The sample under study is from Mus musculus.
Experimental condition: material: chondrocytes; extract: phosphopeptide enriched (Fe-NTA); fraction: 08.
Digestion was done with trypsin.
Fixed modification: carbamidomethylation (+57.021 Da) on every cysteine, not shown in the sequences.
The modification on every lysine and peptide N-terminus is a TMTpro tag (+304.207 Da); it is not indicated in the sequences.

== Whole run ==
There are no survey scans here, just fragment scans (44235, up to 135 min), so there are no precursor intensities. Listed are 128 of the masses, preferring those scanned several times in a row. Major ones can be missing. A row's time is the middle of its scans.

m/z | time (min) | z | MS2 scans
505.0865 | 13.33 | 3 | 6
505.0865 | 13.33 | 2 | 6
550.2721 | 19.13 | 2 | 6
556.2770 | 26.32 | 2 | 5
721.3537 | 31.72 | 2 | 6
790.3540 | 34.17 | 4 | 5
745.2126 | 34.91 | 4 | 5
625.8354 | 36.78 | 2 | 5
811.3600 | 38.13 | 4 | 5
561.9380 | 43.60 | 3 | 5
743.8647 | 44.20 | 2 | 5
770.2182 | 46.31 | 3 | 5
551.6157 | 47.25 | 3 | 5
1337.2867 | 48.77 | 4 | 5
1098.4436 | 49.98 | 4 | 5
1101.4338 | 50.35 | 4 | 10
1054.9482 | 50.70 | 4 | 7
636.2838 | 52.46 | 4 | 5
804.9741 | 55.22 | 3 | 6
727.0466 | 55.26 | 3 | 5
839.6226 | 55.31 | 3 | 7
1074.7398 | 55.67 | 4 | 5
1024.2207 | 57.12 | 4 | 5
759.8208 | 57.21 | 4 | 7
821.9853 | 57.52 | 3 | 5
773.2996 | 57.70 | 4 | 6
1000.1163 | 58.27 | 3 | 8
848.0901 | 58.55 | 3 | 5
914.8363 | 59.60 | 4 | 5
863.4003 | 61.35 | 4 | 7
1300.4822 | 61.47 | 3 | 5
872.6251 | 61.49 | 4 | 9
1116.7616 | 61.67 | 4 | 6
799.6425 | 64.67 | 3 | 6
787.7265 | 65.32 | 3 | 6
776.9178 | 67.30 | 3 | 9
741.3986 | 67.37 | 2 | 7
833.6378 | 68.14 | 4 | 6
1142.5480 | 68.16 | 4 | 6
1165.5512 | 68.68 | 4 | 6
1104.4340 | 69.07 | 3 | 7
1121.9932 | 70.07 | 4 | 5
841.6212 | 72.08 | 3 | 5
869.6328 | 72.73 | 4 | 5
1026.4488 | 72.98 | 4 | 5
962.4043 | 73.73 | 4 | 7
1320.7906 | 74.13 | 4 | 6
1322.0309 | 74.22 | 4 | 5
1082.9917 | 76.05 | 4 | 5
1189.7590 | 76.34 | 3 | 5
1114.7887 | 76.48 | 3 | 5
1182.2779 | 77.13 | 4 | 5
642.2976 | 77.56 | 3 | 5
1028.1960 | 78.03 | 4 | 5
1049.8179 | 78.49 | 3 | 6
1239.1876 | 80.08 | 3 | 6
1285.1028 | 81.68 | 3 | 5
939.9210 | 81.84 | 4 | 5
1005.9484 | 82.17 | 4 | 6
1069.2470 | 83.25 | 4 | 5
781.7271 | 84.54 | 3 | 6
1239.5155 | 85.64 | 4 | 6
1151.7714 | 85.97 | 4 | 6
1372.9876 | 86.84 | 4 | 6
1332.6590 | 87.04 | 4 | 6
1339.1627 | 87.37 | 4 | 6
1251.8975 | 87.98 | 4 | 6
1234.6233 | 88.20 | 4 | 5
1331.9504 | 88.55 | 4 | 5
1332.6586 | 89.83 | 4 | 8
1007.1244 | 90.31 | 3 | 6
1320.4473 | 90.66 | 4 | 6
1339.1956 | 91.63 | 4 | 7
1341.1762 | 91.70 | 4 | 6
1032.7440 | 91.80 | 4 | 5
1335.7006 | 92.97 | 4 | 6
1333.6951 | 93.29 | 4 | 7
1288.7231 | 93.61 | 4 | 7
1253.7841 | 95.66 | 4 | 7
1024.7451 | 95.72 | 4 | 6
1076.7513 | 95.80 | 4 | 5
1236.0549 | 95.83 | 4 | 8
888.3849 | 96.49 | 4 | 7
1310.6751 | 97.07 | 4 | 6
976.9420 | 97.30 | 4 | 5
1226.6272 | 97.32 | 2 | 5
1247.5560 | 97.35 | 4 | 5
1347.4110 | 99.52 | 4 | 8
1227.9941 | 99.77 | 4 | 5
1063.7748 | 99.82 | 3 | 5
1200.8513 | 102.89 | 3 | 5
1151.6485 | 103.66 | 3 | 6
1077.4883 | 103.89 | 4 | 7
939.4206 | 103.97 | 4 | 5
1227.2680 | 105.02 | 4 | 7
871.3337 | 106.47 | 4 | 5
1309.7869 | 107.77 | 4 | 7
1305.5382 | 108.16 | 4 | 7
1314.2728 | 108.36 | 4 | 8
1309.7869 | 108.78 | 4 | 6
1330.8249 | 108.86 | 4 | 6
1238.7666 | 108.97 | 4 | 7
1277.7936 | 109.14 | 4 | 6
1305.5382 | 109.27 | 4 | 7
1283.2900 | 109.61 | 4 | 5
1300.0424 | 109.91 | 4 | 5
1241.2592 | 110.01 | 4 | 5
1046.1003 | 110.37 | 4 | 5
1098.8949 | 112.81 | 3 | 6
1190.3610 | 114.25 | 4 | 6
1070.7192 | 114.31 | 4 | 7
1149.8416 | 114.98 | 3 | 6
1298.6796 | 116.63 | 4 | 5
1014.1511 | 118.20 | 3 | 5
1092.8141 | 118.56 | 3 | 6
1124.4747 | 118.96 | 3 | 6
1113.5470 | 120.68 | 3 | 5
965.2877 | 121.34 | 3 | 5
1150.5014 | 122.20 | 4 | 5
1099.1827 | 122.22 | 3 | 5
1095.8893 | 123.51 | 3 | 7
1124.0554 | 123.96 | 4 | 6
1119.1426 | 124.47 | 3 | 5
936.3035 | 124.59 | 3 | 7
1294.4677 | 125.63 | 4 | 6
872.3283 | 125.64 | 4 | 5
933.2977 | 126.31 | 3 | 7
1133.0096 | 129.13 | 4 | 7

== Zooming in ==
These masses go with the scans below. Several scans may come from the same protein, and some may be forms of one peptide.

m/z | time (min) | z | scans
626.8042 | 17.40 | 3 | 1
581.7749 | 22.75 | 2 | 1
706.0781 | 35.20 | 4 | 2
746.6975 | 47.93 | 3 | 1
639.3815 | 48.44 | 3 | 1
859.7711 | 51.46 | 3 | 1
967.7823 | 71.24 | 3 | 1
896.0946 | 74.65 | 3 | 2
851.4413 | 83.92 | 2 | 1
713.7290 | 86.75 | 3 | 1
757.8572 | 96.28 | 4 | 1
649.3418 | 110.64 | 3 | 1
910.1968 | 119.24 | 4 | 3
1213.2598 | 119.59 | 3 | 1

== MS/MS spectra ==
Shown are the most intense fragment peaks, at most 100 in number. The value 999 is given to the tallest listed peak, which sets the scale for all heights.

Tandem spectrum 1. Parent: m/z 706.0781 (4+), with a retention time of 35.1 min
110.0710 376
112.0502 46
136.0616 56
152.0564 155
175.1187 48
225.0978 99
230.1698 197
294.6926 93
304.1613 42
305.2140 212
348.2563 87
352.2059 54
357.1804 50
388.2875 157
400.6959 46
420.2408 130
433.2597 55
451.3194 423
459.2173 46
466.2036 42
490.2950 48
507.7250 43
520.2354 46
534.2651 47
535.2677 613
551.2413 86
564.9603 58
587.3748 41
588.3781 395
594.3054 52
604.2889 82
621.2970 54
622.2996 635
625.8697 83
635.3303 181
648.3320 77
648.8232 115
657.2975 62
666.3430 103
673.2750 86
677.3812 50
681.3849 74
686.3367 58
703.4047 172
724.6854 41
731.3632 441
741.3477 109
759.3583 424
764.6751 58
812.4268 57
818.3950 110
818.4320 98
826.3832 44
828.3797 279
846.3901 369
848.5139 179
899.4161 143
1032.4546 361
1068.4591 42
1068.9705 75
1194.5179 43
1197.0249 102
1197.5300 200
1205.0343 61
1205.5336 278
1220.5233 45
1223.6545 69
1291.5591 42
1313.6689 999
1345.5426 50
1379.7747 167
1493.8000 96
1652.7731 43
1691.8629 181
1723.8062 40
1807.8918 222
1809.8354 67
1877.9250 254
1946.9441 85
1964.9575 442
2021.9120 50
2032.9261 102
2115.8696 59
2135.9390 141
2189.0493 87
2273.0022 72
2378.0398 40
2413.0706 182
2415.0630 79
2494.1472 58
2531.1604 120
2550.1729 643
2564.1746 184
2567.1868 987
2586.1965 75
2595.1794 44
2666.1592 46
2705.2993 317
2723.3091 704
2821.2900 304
Fragment assignments: nothing assigned
Possible identities: no confident match

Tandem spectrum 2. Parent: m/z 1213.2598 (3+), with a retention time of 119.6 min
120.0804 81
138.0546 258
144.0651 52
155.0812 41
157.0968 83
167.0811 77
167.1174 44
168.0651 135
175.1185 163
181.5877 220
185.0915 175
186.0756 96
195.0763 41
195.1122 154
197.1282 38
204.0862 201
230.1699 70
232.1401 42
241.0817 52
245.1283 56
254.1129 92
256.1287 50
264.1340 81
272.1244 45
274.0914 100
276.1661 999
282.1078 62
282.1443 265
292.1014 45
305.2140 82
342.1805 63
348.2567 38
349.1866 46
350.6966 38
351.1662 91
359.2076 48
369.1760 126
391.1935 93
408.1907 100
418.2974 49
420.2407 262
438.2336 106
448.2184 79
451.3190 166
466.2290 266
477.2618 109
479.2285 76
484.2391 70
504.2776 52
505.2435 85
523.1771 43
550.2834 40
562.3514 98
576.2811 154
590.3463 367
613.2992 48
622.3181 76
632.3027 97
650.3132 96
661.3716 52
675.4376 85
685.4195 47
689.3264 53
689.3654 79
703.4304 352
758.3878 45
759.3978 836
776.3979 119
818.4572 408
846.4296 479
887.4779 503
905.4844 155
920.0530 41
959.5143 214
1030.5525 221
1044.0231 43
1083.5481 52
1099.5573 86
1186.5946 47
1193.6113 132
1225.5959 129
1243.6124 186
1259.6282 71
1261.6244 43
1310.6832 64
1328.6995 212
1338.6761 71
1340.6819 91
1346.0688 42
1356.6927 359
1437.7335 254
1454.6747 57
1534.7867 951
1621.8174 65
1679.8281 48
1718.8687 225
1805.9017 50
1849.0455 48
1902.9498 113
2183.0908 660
Fragment assignments: 175.1185 [y1 +R], 276.1661 [y2 +T], 391.1935 [y3 +D], 504.2776 [y4 +L], 759.3978 [y7 +PGT], 846.4296 [y8 +S], 959.5143 [y9 +L], 1030.5525 [y10 +A], 1193.6113 [y11 +Y], 1340.6819 [y12 +F], 1437.7335 [y13 +P], 1534.7867 [y14 +P], 1621.8174 [y15 +S], 1718.8687 [y16 +P], 1805.9017 [y17 +S], 1902.9498 [y18 +P], 1044.0231 [y20^2+ +PS], 420.2407 [b1 +D], 477.2618 [b2 +G], 590.3463 [b3 +L], 703.4304 [b4 +L], 818.4572 [b5 +D], 905.4844 [b6 +S], 1454.6747 [b11], 1083.5481 [y21-18^2+], 685.4195 [b4-18], 887.4779 [b6-18], 1099.5573 [b8-18], 1186.5946 [b9-98], 1243.6124 [b10-98], 1356.6927 [b11-98], 562.3514 [a3], 675.4376 [a4], 155.0812 [internal PG], 157.0968 [internal SP-28], 167.0811 [internal SP-18], 167.1174 [internal PP-28], 185.0915 [internal SP], 195.1122 [internal PP], 245.1283 [internal PF], 254.1129 [internal SPS-18], 256.1287 [internal PGT], 264.1340 [internal PPS-18], 272.1244 [internal SPS], 282.1443 [internal PPS], 342.1805 [internal PPF], 369.1760 [internal PSPS], 408.1907 [internal PFY], 466.2290 [internal PPSPS], 479.2285 [internal PFYA], 484.2391 [internal PGTLD], 505.2435 [internal PPFY], 576.2811 [internal PPFYA], 689.3264 [internal PSPPFY], 689.3654 [internal PPFYAL], 120.0804 [F immonium], 305.2140 [tag ion]
Possible identities:
1. DGLLDSPDS(ph)GLPPSPSPSPPFYALSPGTLDTR: 0.60
2. DGLLDS(ph)PDSGLPPSPSPSPPFYALSPGTLDTR: 0.35
The fragments leave the site open.

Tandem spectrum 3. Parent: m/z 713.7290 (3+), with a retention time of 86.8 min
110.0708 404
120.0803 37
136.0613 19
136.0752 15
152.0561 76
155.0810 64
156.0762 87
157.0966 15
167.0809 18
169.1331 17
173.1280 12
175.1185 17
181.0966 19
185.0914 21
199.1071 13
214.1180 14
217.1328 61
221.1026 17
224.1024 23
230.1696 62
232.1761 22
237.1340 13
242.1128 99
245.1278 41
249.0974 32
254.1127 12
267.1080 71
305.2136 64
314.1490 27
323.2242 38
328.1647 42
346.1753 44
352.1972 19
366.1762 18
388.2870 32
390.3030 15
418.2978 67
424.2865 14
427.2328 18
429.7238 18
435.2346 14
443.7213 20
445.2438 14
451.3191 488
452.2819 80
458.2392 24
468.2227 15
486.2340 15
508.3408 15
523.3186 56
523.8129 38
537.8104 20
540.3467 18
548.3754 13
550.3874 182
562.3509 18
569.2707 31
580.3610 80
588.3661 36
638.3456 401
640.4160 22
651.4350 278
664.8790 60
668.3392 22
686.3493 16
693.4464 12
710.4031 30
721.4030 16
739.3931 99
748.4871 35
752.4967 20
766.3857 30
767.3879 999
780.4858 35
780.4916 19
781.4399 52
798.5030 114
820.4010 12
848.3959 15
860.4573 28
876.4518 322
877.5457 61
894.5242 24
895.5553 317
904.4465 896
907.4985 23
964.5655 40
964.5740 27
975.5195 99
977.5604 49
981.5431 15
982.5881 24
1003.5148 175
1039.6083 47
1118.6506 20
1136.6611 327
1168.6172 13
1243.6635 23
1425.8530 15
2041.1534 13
Fragment assignments: 451.3191 [y1 +K], 550.3874 [y2 +V], 651.4350 [y3 +T], 798.5030 [y4 +F], 895.5553 [y5 +P], 982.5881 [y6 +S], 1039.6083 [y7 +G], 1136.6611 [y8 +P], 452.2819 [b1 +F], 523.3186 [b2 +A], 638.3456 [b3 +D], 767.3879 [b4 +E], 904.4465 [b5 +H], 1003.5148 [b6 +V], 780.4916 [y4-18], 877.5457 [y5-18], 964.5740 [y6-18], 1118.6506 [y8-18], 443.7213 [b5-18^2+], 424.2865 [a1], 739.3931 [a4], 876.4518 [a5], 975.5195 [a6], 155.0810 [internal PG], 157.0966 [internal SP-28], 167.0809 [internal SP-18], 185.0914 [internal SP], 217.1328 [internal PF-28], 224.1024 [internal PGS-18], 237.1340 [internal HV], 242.1128 [internal PGS], 245.1278 [internal PF], 249.0974 [internal EH-18], 267.1080 [internal EH], 328.1647 [internal PFT-18], 346.1753 [internal PFT], 366.1762 [internal EHV], 445.2438 [internal PFTV], 486.2340 [internal PGSPF], 110.0708 [H immonium], 120.0803 [F immonium], 305.2136 [tag ion]
Possible identities:
1. FADEHVPGSPFTVK: 0.99

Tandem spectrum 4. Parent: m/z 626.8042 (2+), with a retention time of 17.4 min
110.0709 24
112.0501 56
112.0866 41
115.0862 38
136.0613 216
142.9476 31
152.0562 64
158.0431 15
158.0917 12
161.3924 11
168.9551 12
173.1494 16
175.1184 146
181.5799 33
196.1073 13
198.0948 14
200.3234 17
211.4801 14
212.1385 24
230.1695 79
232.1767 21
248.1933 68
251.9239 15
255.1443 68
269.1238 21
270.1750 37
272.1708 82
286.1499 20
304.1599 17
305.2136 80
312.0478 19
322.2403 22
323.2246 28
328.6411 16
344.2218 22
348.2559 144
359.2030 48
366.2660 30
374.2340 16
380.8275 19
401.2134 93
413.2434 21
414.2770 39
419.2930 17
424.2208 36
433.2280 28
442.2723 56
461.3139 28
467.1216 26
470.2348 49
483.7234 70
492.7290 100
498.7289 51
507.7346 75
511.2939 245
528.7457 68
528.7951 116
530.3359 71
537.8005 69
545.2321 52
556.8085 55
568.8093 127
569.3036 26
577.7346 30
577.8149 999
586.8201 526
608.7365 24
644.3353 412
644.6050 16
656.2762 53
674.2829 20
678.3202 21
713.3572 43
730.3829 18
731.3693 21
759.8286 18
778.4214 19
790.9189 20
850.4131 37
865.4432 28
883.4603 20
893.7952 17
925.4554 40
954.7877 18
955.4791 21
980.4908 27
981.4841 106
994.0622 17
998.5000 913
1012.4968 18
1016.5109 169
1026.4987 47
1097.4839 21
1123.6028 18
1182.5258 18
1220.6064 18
Fragment assignments: 175.1184 [y1 +R], 272.1708 [y2 +P], 359.2030 [y3 +S], 644.3353 [y6 +PST], 442.2723 [b1 +H], 158.0917 [y1-17], 255.1443 [y2-17], 713.3572 [y7-98], 511.2939 [b2-98], 883.4603 [b6-98], 414.2770 [a1], 577.8149 [prec-98^2+], 110.0709 [H immonium], 112.0866 [R-17 immonium], 305.2136 [tag ion]
Possible identities:
1. HS(ph)PSTSPR: 0.99

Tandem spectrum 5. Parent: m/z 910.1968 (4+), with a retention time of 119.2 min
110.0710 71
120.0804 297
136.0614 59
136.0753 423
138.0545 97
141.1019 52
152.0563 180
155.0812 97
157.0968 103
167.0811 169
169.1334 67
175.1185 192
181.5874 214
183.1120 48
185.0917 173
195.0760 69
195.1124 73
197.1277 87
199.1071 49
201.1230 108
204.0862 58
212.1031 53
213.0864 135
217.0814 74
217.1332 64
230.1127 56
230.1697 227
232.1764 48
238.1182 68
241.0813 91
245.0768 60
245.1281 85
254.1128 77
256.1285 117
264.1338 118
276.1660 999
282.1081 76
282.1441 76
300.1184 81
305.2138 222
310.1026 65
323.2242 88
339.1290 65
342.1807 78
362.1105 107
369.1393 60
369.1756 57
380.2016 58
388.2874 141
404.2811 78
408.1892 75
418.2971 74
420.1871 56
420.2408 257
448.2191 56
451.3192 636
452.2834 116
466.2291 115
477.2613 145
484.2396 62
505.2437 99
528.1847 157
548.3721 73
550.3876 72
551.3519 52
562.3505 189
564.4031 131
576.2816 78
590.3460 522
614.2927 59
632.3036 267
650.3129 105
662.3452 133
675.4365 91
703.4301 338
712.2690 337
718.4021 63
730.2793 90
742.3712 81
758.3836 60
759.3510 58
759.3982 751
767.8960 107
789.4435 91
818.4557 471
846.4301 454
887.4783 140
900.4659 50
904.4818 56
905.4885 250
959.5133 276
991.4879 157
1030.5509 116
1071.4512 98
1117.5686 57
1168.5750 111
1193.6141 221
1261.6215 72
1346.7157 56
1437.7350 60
Fragment assignments: 175.1185 [y1 +R], 276.1660 [y2 +T], 662.3452 [y6], 759.3982 [y7 +P], 380.2016 [y7^2+], 846.4301 [y8 +S], 959.5133 [y9 +L], 1030.5509 [y10 +A], 1193.6141 [y11 +Y], 1437.7350 [y13 +PF], 767.8960 [y14^2+ +P], 420.2408 [b1 +D], 477.2613 [b2 +G], 590.3460 [b3 +L], 703.4301 [b4 +L], 818.4557 [b5 +D], 905.4885 [b6 +S], 1117.5686 [b8 +PD], 1261.6215 [b10 +SG], 742.3712 [y7-17], 887.4783 [b6-18], 562.3505 [a3], 675.4365 [a4], 155.0812 [internal PG], 157.0968 [internal SP-28], 167.0811 [internal SP-18], 183.1120 [internal LS-18], 185.0917 [internal SP], 195.1124 [internal PP], 201.1230 [internal LS], 213.0864 [internal PD], 217.0814 [internal DT], 217.1332 [internal PF-28], 238.1182 [internal PGT-18], 245.1281 [internal PF], 256.1285 [internal PGT], 264.1338 [internal PPS-18], 282.1081 [internal DSP-18], 282.1441 [internal PPS], 300.1184 [internal DSP], 342.1807 [internal PPF], 362.1105 [internal PS(ph)P], 369.1756 [internal PSPS], 408.1892 [internal PFY], 466.2291 [internal PPSPS], 484.2396 [internal PGTLD], 505.2437 [internal PPFY], 576.2816 [internal PPFYA], 120.0804 [F immonium], 136.0753 [Y immonium], 305.2138 [tag ion]
Possible identities:
1. DGLLDSPDSGLPPSPSPS(ph)PPFYALSPGTLDTR: 0.35
2. DGLLDSPDSGLPPSPS(ph)PSPPFYALSPGTLDTR: 0.30
3. DGLLDSPDSGLPPS(ph)PSPSPPFYALSPGTLDTR: 0.30
The fragments leave the site open.

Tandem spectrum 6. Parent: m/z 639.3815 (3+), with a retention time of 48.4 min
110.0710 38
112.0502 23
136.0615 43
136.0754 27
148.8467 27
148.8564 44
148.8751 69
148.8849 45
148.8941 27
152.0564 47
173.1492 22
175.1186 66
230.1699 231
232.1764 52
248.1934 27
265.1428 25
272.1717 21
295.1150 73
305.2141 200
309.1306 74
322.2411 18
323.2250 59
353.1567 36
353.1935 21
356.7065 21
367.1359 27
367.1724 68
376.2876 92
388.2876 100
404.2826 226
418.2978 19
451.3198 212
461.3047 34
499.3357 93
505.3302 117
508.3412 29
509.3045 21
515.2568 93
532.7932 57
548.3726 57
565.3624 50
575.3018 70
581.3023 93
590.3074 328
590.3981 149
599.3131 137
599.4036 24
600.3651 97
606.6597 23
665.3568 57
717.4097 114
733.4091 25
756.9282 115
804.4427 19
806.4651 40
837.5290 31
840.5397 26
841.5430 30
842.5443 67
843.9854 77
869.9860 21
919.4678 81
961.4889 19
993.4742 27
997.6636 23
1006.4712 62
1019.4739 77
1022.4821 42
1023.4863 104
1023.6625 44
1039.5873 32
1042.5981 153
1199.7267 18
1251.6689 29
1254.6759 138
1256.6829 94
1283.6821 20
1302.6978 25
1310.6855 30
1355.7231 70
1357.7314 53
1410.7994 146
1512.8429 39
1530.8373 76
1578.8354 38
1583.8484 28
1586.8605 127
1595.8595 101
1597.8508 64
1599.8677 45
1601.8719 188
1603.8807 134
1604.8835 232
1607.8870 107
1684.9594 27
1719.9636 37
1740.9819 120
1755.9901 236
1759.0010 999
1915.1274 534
Fragment assignments: 451.3198 [y1 +K], 565.3624 [y2 +N], 997.6636 [y3 +K], 499.3357 [y3^2+], 1199.7267 [y5 +SD], 600.3651 [y5^2+], 1512.8429 [y8 +TPD], 756.9282 [y8^2+], 404.2826 [b1 +V], 505.3302 [b2 +T], 717.4097 [b4 +PD], 804.4427 [b5 +S], 919.4678 [b6 +D], 733.4091 [b8^2+ +KN], 376.2876 [a1], 305.2141 [tag ion]
Possible identities:
1. VTPDSDKNK: 0.99

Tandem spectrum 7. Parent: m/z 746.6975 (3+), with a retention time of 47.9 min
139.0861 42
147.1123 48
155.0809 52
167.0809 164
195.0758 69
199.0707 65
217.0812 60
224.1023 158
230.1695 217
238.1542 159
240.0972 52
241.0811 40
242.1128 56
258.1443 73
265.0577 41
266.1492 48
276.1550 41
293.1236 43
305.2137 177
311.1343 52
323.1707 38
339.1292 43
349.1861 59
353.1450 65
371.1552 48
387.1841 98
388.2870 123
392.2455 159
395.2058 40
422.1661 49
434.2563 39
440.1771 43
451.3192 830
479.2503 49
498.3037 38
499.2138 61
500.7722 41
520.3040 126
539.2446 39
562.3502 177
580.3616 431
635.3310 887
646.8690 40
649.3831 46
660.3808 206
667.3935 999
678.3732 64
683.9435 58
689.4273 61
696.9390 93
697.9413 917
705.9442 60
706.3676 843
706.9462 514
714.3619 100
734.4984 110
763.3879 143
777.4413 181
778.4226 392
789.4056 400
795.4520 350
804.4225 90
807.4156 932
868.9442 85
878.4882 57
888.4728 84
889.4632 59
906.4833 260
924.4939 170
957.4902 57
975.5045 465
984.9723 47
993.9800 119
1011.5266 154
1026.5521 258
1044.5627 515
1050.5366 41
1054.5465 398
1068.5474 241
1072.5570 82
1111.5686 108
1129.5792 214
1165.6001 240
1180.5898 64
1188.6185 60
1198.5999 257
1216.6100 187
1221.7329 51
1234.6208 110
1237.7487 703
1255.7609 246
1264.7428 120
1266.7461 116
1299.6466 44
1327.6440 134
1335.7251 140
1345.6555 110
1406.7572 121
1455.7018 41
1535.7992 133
Fragment assignments: 451.3192 [y1 +K], 580.3616 [y2 +E], 667.3935 [y3 +S], 795.4520 [y4 +Q], 924.4939 [y5 +E], 1011.5266 [y6 +S], 1068.5474 [y7 +G], 1165.6001 [y8 +P], 392.2455 [b1 +S], 520.3040 [b2 +Q], 635.3310 [b3 +D], 706.3676 [b4 +A], 807.4156 [b5 +T], 906.4833 [b6 +V], 562.3502 [y2-18], 649.3831 [y3-18], 777.4413 [y4-18], 778.4226 [y4-17], 1050.5366 [y7-18], 1234.6208 [y9-98], 789.4056 [b5-18], 888.4728 [b6-18], 889.4632 [b6-17], 975.5045 [b7-98], 1072.5570 [b8-98], 1129.5792 [b9-98], 1216.6100 [b10-98], 1345.6555 [b11-98], 678.3732 [a4], 878.4882 [a6], 155.0809 [internal PG], 199.0707 [internal SE-18], 217.0812 [internal SE], 224.1023 [internal PGS-18], 242.1128 [internal PGS], 265.0577 [internal S(ph)P], 371.1552 [internal PGSE], 387.1841 [internal DATV], 499.2138 [internal PGSEQ], 305.2137 [tag ion]
Possible identities:
1. SQDATVS(ph)PGSEQSEK: 0.99

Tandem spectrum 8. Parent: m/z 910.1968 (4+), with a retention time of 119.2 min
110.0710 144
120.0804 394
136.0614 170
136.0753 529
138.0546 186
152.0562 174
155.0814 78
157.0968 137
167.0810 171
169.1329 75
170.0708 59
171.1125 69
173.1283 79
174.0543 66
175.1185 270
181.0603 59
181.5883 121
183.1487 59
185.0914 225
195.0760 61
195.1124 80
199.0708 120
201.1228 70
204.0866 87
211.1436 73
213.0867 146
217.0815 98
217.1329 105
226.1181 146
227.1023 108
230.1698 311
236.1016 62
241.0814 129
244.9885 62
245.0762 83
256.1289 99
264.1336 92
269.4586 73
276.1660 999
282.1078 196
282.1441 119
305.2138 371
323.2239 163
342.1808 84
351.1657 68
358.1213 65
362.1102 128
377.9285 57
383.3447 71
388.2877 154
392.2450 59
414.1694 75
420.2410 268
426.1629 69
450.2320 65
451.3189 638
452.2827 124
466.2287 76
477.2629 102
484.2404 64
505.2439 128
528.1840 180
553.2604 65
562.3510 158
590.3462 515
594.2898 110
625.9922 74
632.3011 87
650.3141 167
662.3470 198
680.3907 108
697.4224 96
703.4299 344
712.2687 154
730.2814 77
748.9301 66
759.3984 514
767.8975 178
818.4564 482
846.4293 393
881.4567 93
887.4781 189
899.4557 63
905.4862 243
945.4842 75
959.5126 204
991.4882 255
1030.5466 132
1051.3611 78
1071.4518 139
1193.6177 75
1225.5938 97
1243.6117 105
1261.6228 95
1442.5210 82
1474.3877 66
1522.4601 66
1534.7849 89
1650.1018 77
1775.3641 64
Fragment assignments: 175.1185 [y1 +R], 276.1660 [y2 +T], 662.3470 [y6], 759.3984 [y7 +P], 846.4293 [y8 +S], 959.5126 [y9 +L], 1030.5466 [y10 +A], 1193.6177 [y11 +Y], 1534.7849 [y14 +PPF], 767.8975 [y14^2+], 420.2410 [b1 +D], 477.2629 [b2 +G], 590.3462 [b3 +L], 703.4299 [b4 +L], 818.4564 [b5 +D], 905.4862 [b6 +S], 1261.6228 [b10], 887.4781 [b6-18], 1243.6117 [b10-18], 392.2450 [a1], 562.3510 [a3], 155.0814 [internal PG], 157.0968 [internal SP-28], 167.0810 [internal SP-18], 171.1125 [internal GL], 173.1283 [internal LS-28], 183.1487 [internal LP-28], 185.0914 [internal SP], 195.1124 [internal PP], 199.0708 [internal DT-18], 201.1228 [internal LS], 211.1436 [internal LP], 213.0867 [internal PD], 217.0815 [internal DT], 256.1289 [internal PGT], 264.1336 [internal PPS-18], 282.1441 [internal PPS], 342.1808 [internal PPF], 362.1102 [internal PS(ph)P], 484.2404 [internal PGTLD], 505.2439 [internal PPFY], 120.0804 [F immonium], 136.0753 [Y immonium], 305.2138 [tag ion]
Possible identities:
1. DGLLDSPDSGLPPSPS(ph)PSPPFYALSPGTLDTR: 0.30
2. DGLLDSPDSGLPPSPSPS(ph)PPFYALSPGTLDTR: 0.30
3. DGLLDSPDSGLPPS(ph)PSPSPPFYALSPGTLDTR: 0.30
The fragments leave the site open.

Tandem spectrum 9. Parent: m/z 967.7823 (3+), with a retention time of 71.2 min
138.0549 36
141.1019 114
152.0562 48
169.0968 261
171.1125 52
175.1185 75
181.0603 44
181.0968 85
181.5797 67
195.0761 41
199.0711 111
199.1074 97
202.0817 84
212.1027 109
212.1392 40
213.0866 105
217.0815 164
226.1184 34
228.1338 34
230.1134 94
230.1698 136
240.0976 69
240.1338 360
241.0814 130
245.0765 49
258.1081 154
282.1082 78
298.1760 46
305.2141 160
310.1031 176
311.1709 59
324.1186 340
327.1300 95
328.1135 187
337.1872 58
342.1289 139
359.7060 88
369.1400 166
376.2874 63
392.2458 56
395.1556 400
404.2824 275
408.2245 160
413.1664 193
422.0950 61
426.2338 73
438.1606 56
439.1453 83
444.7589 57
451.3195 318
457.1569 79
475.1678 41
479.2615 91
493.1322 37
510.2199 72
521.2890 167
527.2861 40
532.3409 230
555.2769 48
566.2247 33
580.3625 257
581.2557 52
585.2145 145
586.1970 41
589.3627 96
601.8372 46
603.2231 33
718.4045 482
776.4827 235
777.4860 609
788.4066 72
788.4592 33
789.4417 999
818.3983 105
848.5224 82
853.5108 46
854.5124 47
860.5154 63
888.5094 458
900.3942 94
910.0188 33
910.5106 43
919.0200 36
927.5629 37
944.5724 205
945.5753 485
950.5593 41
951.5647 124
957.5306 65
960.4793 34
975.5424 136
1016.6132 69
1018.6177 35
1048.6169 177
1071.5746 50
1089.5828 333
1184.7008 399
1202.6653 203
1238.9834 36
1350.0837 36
Fragment assignments: 404.2824 [b1 +V], 532.3409 [b2 +Q], 589.3627 [b3 +G], 718.4045 [b4 +E], 789.4417 [b5 +A], 888.5094 [b6 +V], 975.5424 [b7 +S], 1089.5828 [b8 +N], 1202.6653 [b9 +I], 217.0815 [y2-98], 475.1678 [y4-98], 603.2231 [y5-98], 900.3942 [y8-98], 957.5306 [b7-18], 1071.5746 [b8-18], 376.2874 [a1], 860.5154 [a6], 240.0976 [internal GEA-18], 258.1081 [internal GEA], 298.1760 [internal PTV], 426.2338 [internal PTVQ], 555.2769 [internal PTVQE], 305.2141 [tag ion]
Possible identities:
1. VQGEAVSNIQENTQTPTVQEES(ph)E: 0.75
2. VQGEAVSNIQENTQT(ph)PTVQEESE: 0.15
The fragments leave the site open.

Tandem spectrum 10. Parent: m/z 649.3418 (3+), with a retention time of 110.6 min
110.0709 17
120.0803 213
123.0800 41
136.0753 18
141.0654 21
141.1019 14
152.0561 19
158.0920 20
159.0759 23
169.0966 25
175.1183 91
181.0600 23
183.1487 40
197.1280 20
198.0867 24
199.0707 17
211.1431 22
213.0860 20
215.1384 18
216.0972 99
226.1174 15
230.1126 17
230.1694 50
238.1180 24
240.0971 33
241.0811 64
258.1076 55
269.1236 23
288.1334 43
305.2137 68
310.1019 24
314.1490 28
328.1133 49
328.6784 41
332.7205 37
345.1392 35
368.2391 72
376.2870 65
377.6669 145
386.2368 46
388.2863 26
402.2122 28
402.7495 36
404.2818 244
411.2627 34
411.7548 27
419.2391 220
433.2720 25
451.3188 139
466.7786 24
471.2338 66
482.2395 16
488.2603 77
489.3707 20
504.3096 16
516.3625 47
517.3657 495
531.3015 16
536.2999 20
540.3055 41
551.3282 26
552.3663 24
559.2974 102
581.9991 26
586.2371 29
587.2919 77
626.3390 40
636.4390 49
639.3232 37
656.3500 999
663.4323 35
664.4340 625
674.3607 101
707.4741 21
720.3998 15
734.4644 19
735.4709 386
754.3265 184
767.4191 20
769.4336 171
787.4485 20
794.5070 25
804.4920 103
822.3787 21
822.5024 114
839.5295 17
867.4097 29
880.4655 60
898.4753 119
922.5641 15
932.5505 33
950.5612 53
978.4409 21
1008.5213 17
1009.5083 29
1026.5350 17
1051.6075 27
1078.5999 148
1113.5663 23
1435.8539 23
Fragment assignments: 175.1183 [y1 +R], 419.2391 [y3 +PF], 586.2371 [y4 +S(ph)], 754.3265 [y6 +PA], 377.6669 [y6^2+], 867.4097 [y7 +I], 404.2818 [b1 +V], 517.3657 [b2 +L], 664.4340 [b3 +F], 735.4709 [b4 +A], 822.5024 [b5 +S], 950.5612 [b6 +Q], 158.0920 [y1-17], 402.2122 [y3-17], 488.2603 [y4-98], 559.2974 [y5-98], 656.3500 [y6-98], 328.6784 [y6-98^2+], 769.4336 [y7-98], 898.4753 [y8-98], 978.4409 [y8-18], 1026.5350 [y9-98], 1113.5663 [y10-98], 804.4920 [b5-18], 932.5505 [b6-18], 376.2870 [a1], 489.3707 [a2], 636.4390 [a3], 707.4741 [a4], 794.5070 [a5], 922.5641 [a6], 141.0654 [internal AS-18], 141.1019 [internal PA-28], 159.0759 [internal AS], 169.0966 [internal PA], 183.1487 [internal IP-28], 198.0867 [internal SQ-18], 211.1431 [internal IP], 216.0972 [internal SQ], 230.1126 [internal QE-28], 240.0971 [internal QE-18], 258.1076 [internal QE], 345.1392 [internal SQE], 120.0803 [F immonium], 305.2137 [tag ion]
Possible identities:
1. VLFASQEIPAS(ph)PFR: 0.99

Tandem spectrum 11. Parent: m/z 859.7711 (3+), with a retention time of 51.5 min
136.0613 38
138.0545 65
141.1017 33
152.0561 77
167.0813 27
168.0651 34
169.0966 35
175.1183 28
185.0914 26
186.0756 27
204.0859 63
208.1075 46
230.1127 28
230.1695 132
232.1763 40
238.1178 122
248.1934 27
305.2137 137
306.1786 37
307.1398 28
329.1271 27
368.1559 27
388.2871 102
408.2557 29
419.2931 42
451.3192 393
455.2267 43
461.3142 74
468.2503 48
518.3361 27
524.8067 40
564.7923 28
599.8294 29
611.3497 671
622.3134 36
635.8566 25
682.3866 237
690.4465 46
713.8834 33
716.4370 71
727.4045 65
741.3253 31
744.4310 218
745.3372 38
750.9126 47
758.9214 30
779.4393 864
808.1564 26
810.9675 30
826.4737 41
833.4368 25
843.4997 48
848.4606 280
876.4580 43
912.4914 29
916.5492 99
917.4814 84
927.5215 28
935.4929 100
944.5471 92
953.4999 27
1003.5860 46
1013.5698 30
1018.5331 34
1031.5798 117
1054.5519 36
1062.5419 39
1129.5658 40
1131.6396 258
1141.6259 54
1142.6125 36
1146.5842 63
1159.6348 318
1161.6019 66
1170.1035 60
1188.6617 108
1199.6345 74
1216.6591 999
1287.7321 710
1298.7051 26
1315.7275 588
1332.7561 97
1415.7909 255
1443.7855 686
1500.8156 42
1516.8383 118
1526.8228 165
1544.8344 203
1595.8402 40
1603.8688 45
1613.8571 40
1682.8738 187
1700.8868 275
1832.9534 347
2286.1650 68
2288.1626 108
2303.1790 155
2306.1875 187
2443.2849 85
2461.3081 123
Fragment assignments: 451.3192 [y1 +K], 611.3497 [y2 +C], 306.1786 [y2^2+], 682.3866 [y3 +A], 779.4393 [y4 +P], 461.3142 [b1 +R], 518.3361 [b2 +G], 744.4310 [b4 +PE], 843.4997 [b5 +V], 944.5471 [b6 +T], 1031.5798 [b7 +S], 1159.6348 [b8 +Q], 1216.6591 [b9 +G], 1315.7275 [b10 +V], 1443.7855 [b11 +Q], 1544.8344 [b12 +T], 848.4606 [y5-98], 935.4929 [y6-98], 468.2503 [y6-98^2+], 727.4045 [b4-17], 826.4737 [b5-17], 927.5215 [b6-17], 1013.5698 [b7-18], 1141.6259 [b8-18], 1142.6125 [b8-17], 1199.6345 [b9-17], 599.8294 [b9-18^2+], 1298.7051 [b10-17], 713.8834 [b11-17^2+], 1526.8228 [b12-18], 1613.8571 [b13-18], 1700.8868 [b14-98], 716.4370 [a4], 916.5492 [a6], 1003.5860 [a7], 1131.6396 [a8], 1188.6617 [a9], 1287.7321 [a10], 1415.7909 [a11], 1516.8383 [a12], 141.1017 [internal PA-28], 169.0966 [internal PA], 230.1127 [internal QT], 329.1271 [internal PAC], 305.2137 [tag ion]
Possible identities:
1. RGPEVTSQGVQTSS(ph)PACK: 0.98

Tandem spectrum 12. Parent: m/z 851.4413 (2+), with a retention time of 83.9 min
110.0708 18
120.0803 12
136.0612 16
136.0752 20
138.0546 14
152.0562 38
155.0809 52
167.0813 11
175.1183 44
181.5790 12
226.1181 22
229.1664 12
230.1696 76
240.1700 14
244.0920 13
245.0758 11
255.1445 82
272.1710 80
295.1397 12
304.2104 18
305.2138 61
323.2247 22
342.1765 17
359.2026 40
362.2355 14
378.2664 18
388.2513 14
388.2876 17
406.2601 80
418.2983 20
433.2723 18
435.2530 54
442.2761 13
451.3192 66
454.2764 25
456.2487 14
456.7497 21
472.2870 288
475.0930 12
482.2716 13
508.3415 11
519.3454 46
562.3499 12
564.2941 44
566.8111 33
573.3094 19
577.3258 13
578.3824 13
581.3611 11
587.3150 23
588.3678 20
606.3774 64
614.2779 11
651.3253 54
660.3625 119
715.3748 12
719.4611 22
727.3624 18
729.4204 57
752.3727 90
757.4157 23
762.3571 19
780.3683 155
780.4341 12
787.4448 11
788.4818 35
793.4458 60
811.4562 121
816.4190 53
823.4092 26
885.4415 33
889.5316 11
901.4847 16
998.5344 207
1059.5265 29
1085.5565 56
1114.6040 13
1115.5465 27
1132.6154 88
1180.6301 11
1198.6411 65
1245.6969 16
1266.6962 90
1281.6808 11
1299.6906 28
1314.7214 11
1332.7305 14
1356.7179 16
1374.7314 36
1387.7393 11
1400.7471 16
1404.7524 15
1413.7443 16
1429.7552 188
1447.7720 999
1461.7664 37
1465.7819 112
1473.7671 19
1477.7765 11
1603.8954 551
Fragment assignments: 175.1183 [y1 +R], 272.1710 [y2 +P], 359.2026 [y3 +S], 472.2870 [y4 +L], 587.3150 [y5 +D], 715.3748 [y6 +Q], 816.4190 [y7 +T], 406.2601 [b1 +T], 519.3454 [b2 +L], 606.3774 [b3 +S], 719.4611 [b4 +I], 255.1445 [y2-17], 342.1765 [y3-17], 454.2764 [y4-18], 885.4415 [y8-98], 1085.5565 [y10-98], 1198.6411 [y11-98], 588.3678 [b3-18], 788.4818 [b5-98], 889.5316 [b6-98], 1132.6154 [b8-98], 1245.6969 [b9-98], 1332.7305 [b10-98], 378.2664 [a1], 578.3824 [a3], 305.2138 [tag ion]
Possible identities:
1. TLSIS(ph)TQDLSPR: 0.98

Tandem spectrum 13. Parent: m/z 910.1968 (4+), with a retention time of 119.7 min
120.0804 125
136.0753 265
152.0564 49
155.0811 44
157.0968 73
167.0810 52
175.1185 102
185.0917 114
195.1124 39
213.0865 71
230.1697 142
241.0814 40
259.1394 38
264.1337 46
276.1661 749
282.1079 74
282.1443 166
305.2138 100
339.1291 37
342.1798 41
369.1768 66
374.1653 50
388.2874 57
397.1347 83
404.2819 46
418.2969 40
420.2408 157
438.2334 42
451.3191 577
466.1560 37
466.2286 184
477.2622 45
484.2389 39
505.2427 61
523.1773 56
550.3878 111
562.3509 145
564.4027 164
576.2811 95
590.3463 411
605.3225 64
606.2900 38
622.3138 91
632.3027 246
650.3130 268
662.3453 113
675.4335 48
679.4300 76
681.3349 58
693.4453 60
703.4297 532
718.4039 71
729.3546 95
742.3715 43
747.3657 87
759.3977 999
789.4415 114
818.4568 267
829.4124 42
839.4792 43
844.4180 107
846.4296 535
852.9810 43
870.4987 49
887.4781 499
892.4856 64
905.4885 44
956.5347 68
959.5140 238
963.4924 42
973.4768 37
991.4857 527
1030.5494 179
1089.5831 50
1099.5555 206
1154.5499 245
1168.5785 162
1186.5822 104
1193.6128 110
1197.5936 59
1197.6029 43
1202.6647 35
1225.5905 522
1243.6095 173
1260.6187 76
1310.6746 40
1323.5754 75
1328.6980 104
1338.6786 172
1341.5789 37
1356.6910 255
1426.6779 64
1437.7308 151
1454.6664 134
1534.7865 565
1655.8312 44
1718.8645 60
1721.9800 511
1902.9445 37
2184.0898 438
Fragment assignments: 175.1185 [y1 +R], 276.1661 [y2 +T], 605.3225 [y5 +TLD], 662.3453 [y6 +G], 759.3977 [y7 +P], 846.4296 [y8 +S], 959.5140 [y9 +L], 1030.5494 [y10 +A], 1193.6128 [y11 +Y], 1437.7308 [y13 +PF], 1534.7865 [y14 +P], 1718.8645 [y16 +PS], 1902.9445 [y18 +PS], 2184.0898 [y21 +PPS], 420.2408 [b1 +D], 477.2622 [b2 +G], 590.3463 [b3 +L], 703.4297 [b4 +L], 818.4568 [b5 +D], 1341.5789 [b10], 1454.6664 [b11 +L], 259.1394 [y2-17], 374.1653 [y3-17], 742.3715 [y7-17], 887.4781 [b6-98], 1099.5555 [b8-98], 1186.5822 [b9-98], 1243.6095 [b10-98], 1323.5754 [b10-18], 1356.6910 [b11-98], 562.3509 [a3], 675.4335 [a4], 1426.6779 [a11], 155.0811 [internal PG], 157.0968 [internal PS-28], 167.0810 [internal PS-18], 185.0917 [internal PS], 195.1124 [internal PP], 213.0865 [internal PD], 264.1337 [internal PPS-18], 282.1443 [internal PPS], 342.1798 [internal PPF], 369.1768 [internal PSPS], 466.2286 [internal PPSPS], 484.2389 [internal PGTLD], 505.2427 [internal PPFY], 576.2811 [internal PPFYA], 120.0804 [F immonium], 136.0753 [Y immonium], 305.2138 [tag ion]
Possible identities:
1. DGLLDS(ph)PDSGLPPSPSPSPPFYALSPGTLDTR: 0.90
2. DGLLDSPDS(ph)GLPPSPSPSPPFYALSPGTLDTR: 0.10
The fragments leave the site open.

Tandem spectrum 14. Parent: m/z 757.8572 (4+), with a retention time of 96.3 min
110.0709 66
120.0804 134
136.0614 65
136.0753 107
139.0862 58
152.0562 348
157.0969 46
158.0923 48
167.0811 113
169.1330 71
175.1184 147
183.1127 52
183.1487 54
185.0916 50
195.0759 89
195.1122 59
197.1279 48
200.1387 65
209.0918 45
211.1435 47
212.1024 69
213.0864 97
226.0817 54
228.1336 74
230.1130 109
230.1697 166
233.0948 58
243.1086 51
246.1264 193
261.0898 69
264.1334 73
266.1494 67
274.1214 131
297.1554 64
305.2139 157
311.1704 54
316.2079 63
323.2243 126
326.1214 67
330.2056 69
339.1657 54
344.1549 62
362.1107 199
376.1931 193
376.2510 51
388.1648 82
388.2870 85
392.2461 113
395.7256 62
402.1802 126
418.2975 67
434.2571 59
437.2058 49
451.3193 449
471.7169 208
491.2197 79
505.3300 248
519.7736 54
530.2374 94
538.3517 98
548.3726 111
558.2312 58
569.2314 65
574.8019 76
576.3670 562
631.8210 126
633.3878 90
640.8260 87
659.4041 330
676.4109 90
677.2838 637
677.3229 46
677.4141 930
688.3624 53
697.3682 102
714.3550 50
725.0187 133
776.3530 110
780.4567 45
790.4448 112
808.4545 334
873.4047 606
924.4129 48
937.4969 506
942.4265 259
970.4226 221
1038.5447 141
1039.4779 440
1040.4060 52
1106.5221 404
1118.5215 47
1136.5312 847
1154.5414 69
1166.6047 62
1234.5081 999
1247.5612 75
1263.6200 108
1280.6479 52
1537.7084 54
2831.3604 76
Fragment assignments: 175.1184 [y1 +R], 376.1931 [y3 +SN], 491.2197 [y4 +D], 677.2838 [y6 +GE], 776.3530 [y7 +V], 873.4047 [y8 +P], 437.2058 [y8^2+], 1040.4060 [y9 +S(ph)], 569.2314 [y10^2+ +P], 1234.5081 [y11 +P], 392.2461 [b1 +S], 505.3300 [b2 +L], 576.3670 [b3 +A], 677.4141 [b4 +T], 808.4545 [b5 +M], 937.4969 [b6 +E], 1038.5447 [b7 +T], 1166.6047 [b8 +Q], 1280.6479 [b9 +N], 158.0923 [y1-17], 942.4265 [y9-98], 471.7169 [y9-98^2+], 1039.4779 [y10-98], 1136.5312 [y11-98], 1537.7084 [y14-98], 659.4041 [b4-18], 790.4448 [b5-18], 1263.6200 [b9-17], 548.3726 [a3], 780.4567 [a5], 157.0969 [internal VG], 169.1330 [internal PV-28], 195.1122 [internal PP], 197.1279 [internal PV], 200.1387 [internal NI-28], 212.1024 [internal TQ-18], 228.1336 [internal NI], 230.1130 [internal TQ], 233.0948 [internal TM], 243.1086 [internal QN], 246.1264 [internal IC-28], 261.0898 [internal ME], 274.1214 [internal IC], 344.1549 [internal TQN], 362.1107 [internal PPS(ph)], 388.1648 [internal NIC], 402.1802 [internal CLQ], 558.2312 [internal PPS(ph)PV], 305.2139 [tag ion]
Possible identities:
1. SLATMETQNICLQPPS(ph)PVGEDSNR: 0.99

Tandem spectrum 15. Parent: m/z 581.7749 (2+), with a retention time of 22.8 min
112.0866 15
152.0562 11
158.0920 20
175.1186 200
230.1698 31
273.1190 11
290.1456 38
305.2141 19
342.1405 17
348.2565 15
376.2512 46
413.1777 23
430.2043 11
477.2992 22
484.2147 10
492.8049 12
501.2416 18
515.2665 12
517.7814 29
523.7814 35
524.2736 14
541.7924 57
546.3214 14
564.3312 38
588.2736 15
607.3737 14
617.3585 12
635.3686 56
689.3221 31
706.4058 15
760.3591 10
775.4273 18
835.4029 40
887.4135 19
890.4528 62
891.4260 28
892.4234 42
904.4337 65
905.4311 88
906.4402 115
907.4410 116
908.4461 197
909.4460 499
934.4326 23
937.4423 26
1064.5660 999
Fragment assignments: 175.1186 [y1 +R], 290.1456 [y2 +D], 376.2512 [b1 +A], 477.2992 [b2 +T], 564.3312 [b3 +S], 635.3686 [b4 +A], 706.4058 [b5 +A], 158.0920 [y1-17], 273.1190 [y2-17], 430.2043 [y4-98], 501.2416 [y5-98], 588.2736 [y6-98], 689.3221 [y7-98], 546.3214 [b3-18], 617.3585 [b4-18], 775.4273 [b6-98], 890.4528 [b7-98], 348.2565 [a1], 607.3737 [a4], 112.0866 [R-17 immonium], 305.2141 [tag ion]
Possible identities:
1. ATSAAS(ph)DR: 0.99

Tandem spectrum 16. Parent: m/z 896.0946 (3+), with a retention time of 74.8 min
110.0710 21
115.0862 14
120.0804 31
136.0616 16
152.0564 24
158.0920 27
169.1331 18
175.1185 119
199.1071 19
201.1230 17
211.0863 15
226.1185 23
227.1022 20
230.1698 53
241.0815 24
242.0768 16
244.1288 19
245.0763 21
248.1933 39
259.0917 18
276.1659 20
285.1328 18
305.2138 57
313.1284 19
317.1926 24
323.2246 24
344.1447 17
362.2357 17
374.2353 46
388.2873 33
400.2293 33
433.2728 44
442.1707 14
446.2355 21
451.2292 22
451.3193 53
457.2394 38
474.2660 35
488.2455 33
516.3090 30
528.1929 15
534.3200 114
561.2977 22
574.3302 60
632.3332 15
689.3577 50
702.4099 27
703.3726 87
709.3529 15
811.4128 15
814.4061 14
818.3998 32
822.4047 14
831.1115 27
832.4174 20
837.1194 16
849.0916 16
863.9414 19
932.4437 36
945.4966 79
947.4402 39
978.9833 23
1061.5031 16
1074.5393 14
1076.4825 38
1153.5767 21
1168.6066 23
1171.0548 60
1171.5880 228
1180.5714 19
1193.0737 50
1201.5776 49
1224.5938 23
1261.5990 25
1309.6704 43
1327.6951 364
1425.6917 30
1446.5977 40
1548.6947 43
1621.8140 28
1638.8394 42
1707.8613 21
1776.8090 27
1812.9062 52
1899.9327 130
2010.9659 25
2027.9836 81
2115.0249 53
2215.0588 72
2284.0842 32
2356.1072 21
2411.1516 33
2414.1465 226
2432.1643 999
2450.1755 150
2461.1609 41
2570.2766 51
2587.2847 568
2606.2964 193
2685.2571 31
Fragment assignments: 175.1185 [y1 +R], 276.1659 [y2 +T], 474.2660 [y4 +PT], 561.2977 [y5 +S], 632.3332 [y6 +A], 703.3726 [y7 +A], 832.4174 [y8 +E], 945.4966 [y9 +L], 1074.5393 [y10 +E], 1171.5880 [y11 +P], 1327.6951 [y12 +R], 1638.8394 [y15 +PVD], 1812.9062 [y17 +SS], 1899.9327 [y18 +S], 2215.0588 [y20 +WE], 158.0920 [y1-17], 457.2394 [y4-17], 814.4061 [y8-18], 1153.5767 [y11-18], 1425.6917 [y13-17], 1621.8140 [y15-17], 811.4128 [y15-17^2+], 1707.8613 [y16-18], 2010.9659 [y19-18], 689.3577 [b3-98], 1261.5990 [b9-98], 709.3529 [b10-98^2+], 822.4047 [b12-98^2+], 978.9833 [b15-98^2+], 2027.9836 [b16-98], 2115.0249 [b17-98], 305.2138 [tag ion]
Possible identities:
1. S(ph)WESSSPVDRPELEAASPTTR: 0.98

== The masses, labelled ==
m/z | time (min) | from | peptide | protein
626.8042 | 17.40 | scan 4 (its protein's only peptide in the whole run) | HS(ph)PSTSPR | Nfatc1 (rests on one peptide)
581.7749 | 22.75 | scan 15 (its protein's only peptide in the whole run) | ATSAAS(ph)DR | Arl14ep (rests on one peptide)
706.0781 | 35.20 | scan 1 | unknown | -
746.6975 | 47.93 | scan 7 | SQDATVS(ph)PGSEQSEK | Zc3hc1
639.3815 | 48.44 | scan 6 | VTPDSDKNK | Flnb
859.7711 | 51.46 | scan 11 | RGPEVTSQGVQTSS(ph)PACK | Atxn2
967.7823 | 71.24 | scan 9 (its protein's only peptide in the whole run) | VQGEAVSNIQENTQTPTVQEES(ph)E (site uncertain) | Naca (rests on one peptide)
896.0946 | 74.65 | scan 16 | S(ph)WESSSPVDRPELEAASPTTR | Zc3hc1
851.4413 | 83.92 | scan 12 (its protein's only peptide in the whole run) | TLSIS(ph)TQDLSPR | Klc3 (rests on one peptide)
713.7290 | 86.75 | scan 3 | FADEHVPGSPFTVK | Flnb
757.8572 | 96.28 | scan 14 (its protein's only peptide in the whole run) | SLATMETQNICLQPPS(ph)PVGEDSNR | Pde4dip (rests on one peptide)
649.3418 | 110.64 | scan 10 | VLFASQEIPAS(ph)PFR | Flnb
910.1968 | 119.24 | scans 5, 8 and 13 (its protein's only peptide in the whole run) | DGLLDS(ph)PDSGLPPSPSPSPPFYALSPGTLDTR (site uncertain) | Rflna (rests on one peptide)
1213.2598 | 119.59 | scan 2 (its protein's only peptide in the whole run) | DGLLDSPDS(ph)GLPPSPSPSPPFYALSPGTLDTR (site uncertain) | Rflna (rests on one peptide)

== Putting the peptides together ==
- Scans 3, 6 and 10: 3 peptides of Filamin-B (Flnb, Q80X90). These scans cover residues 305-313, 823-836 and 2075-2088 of its 2602 residues.
- Scans 7 and 16: 2 peptides of Zinc finger C3HC-type protein 1 (Zc3hc1, Q80YV2). These scans cover residues 328-342 and 353-373 of its 501 residues.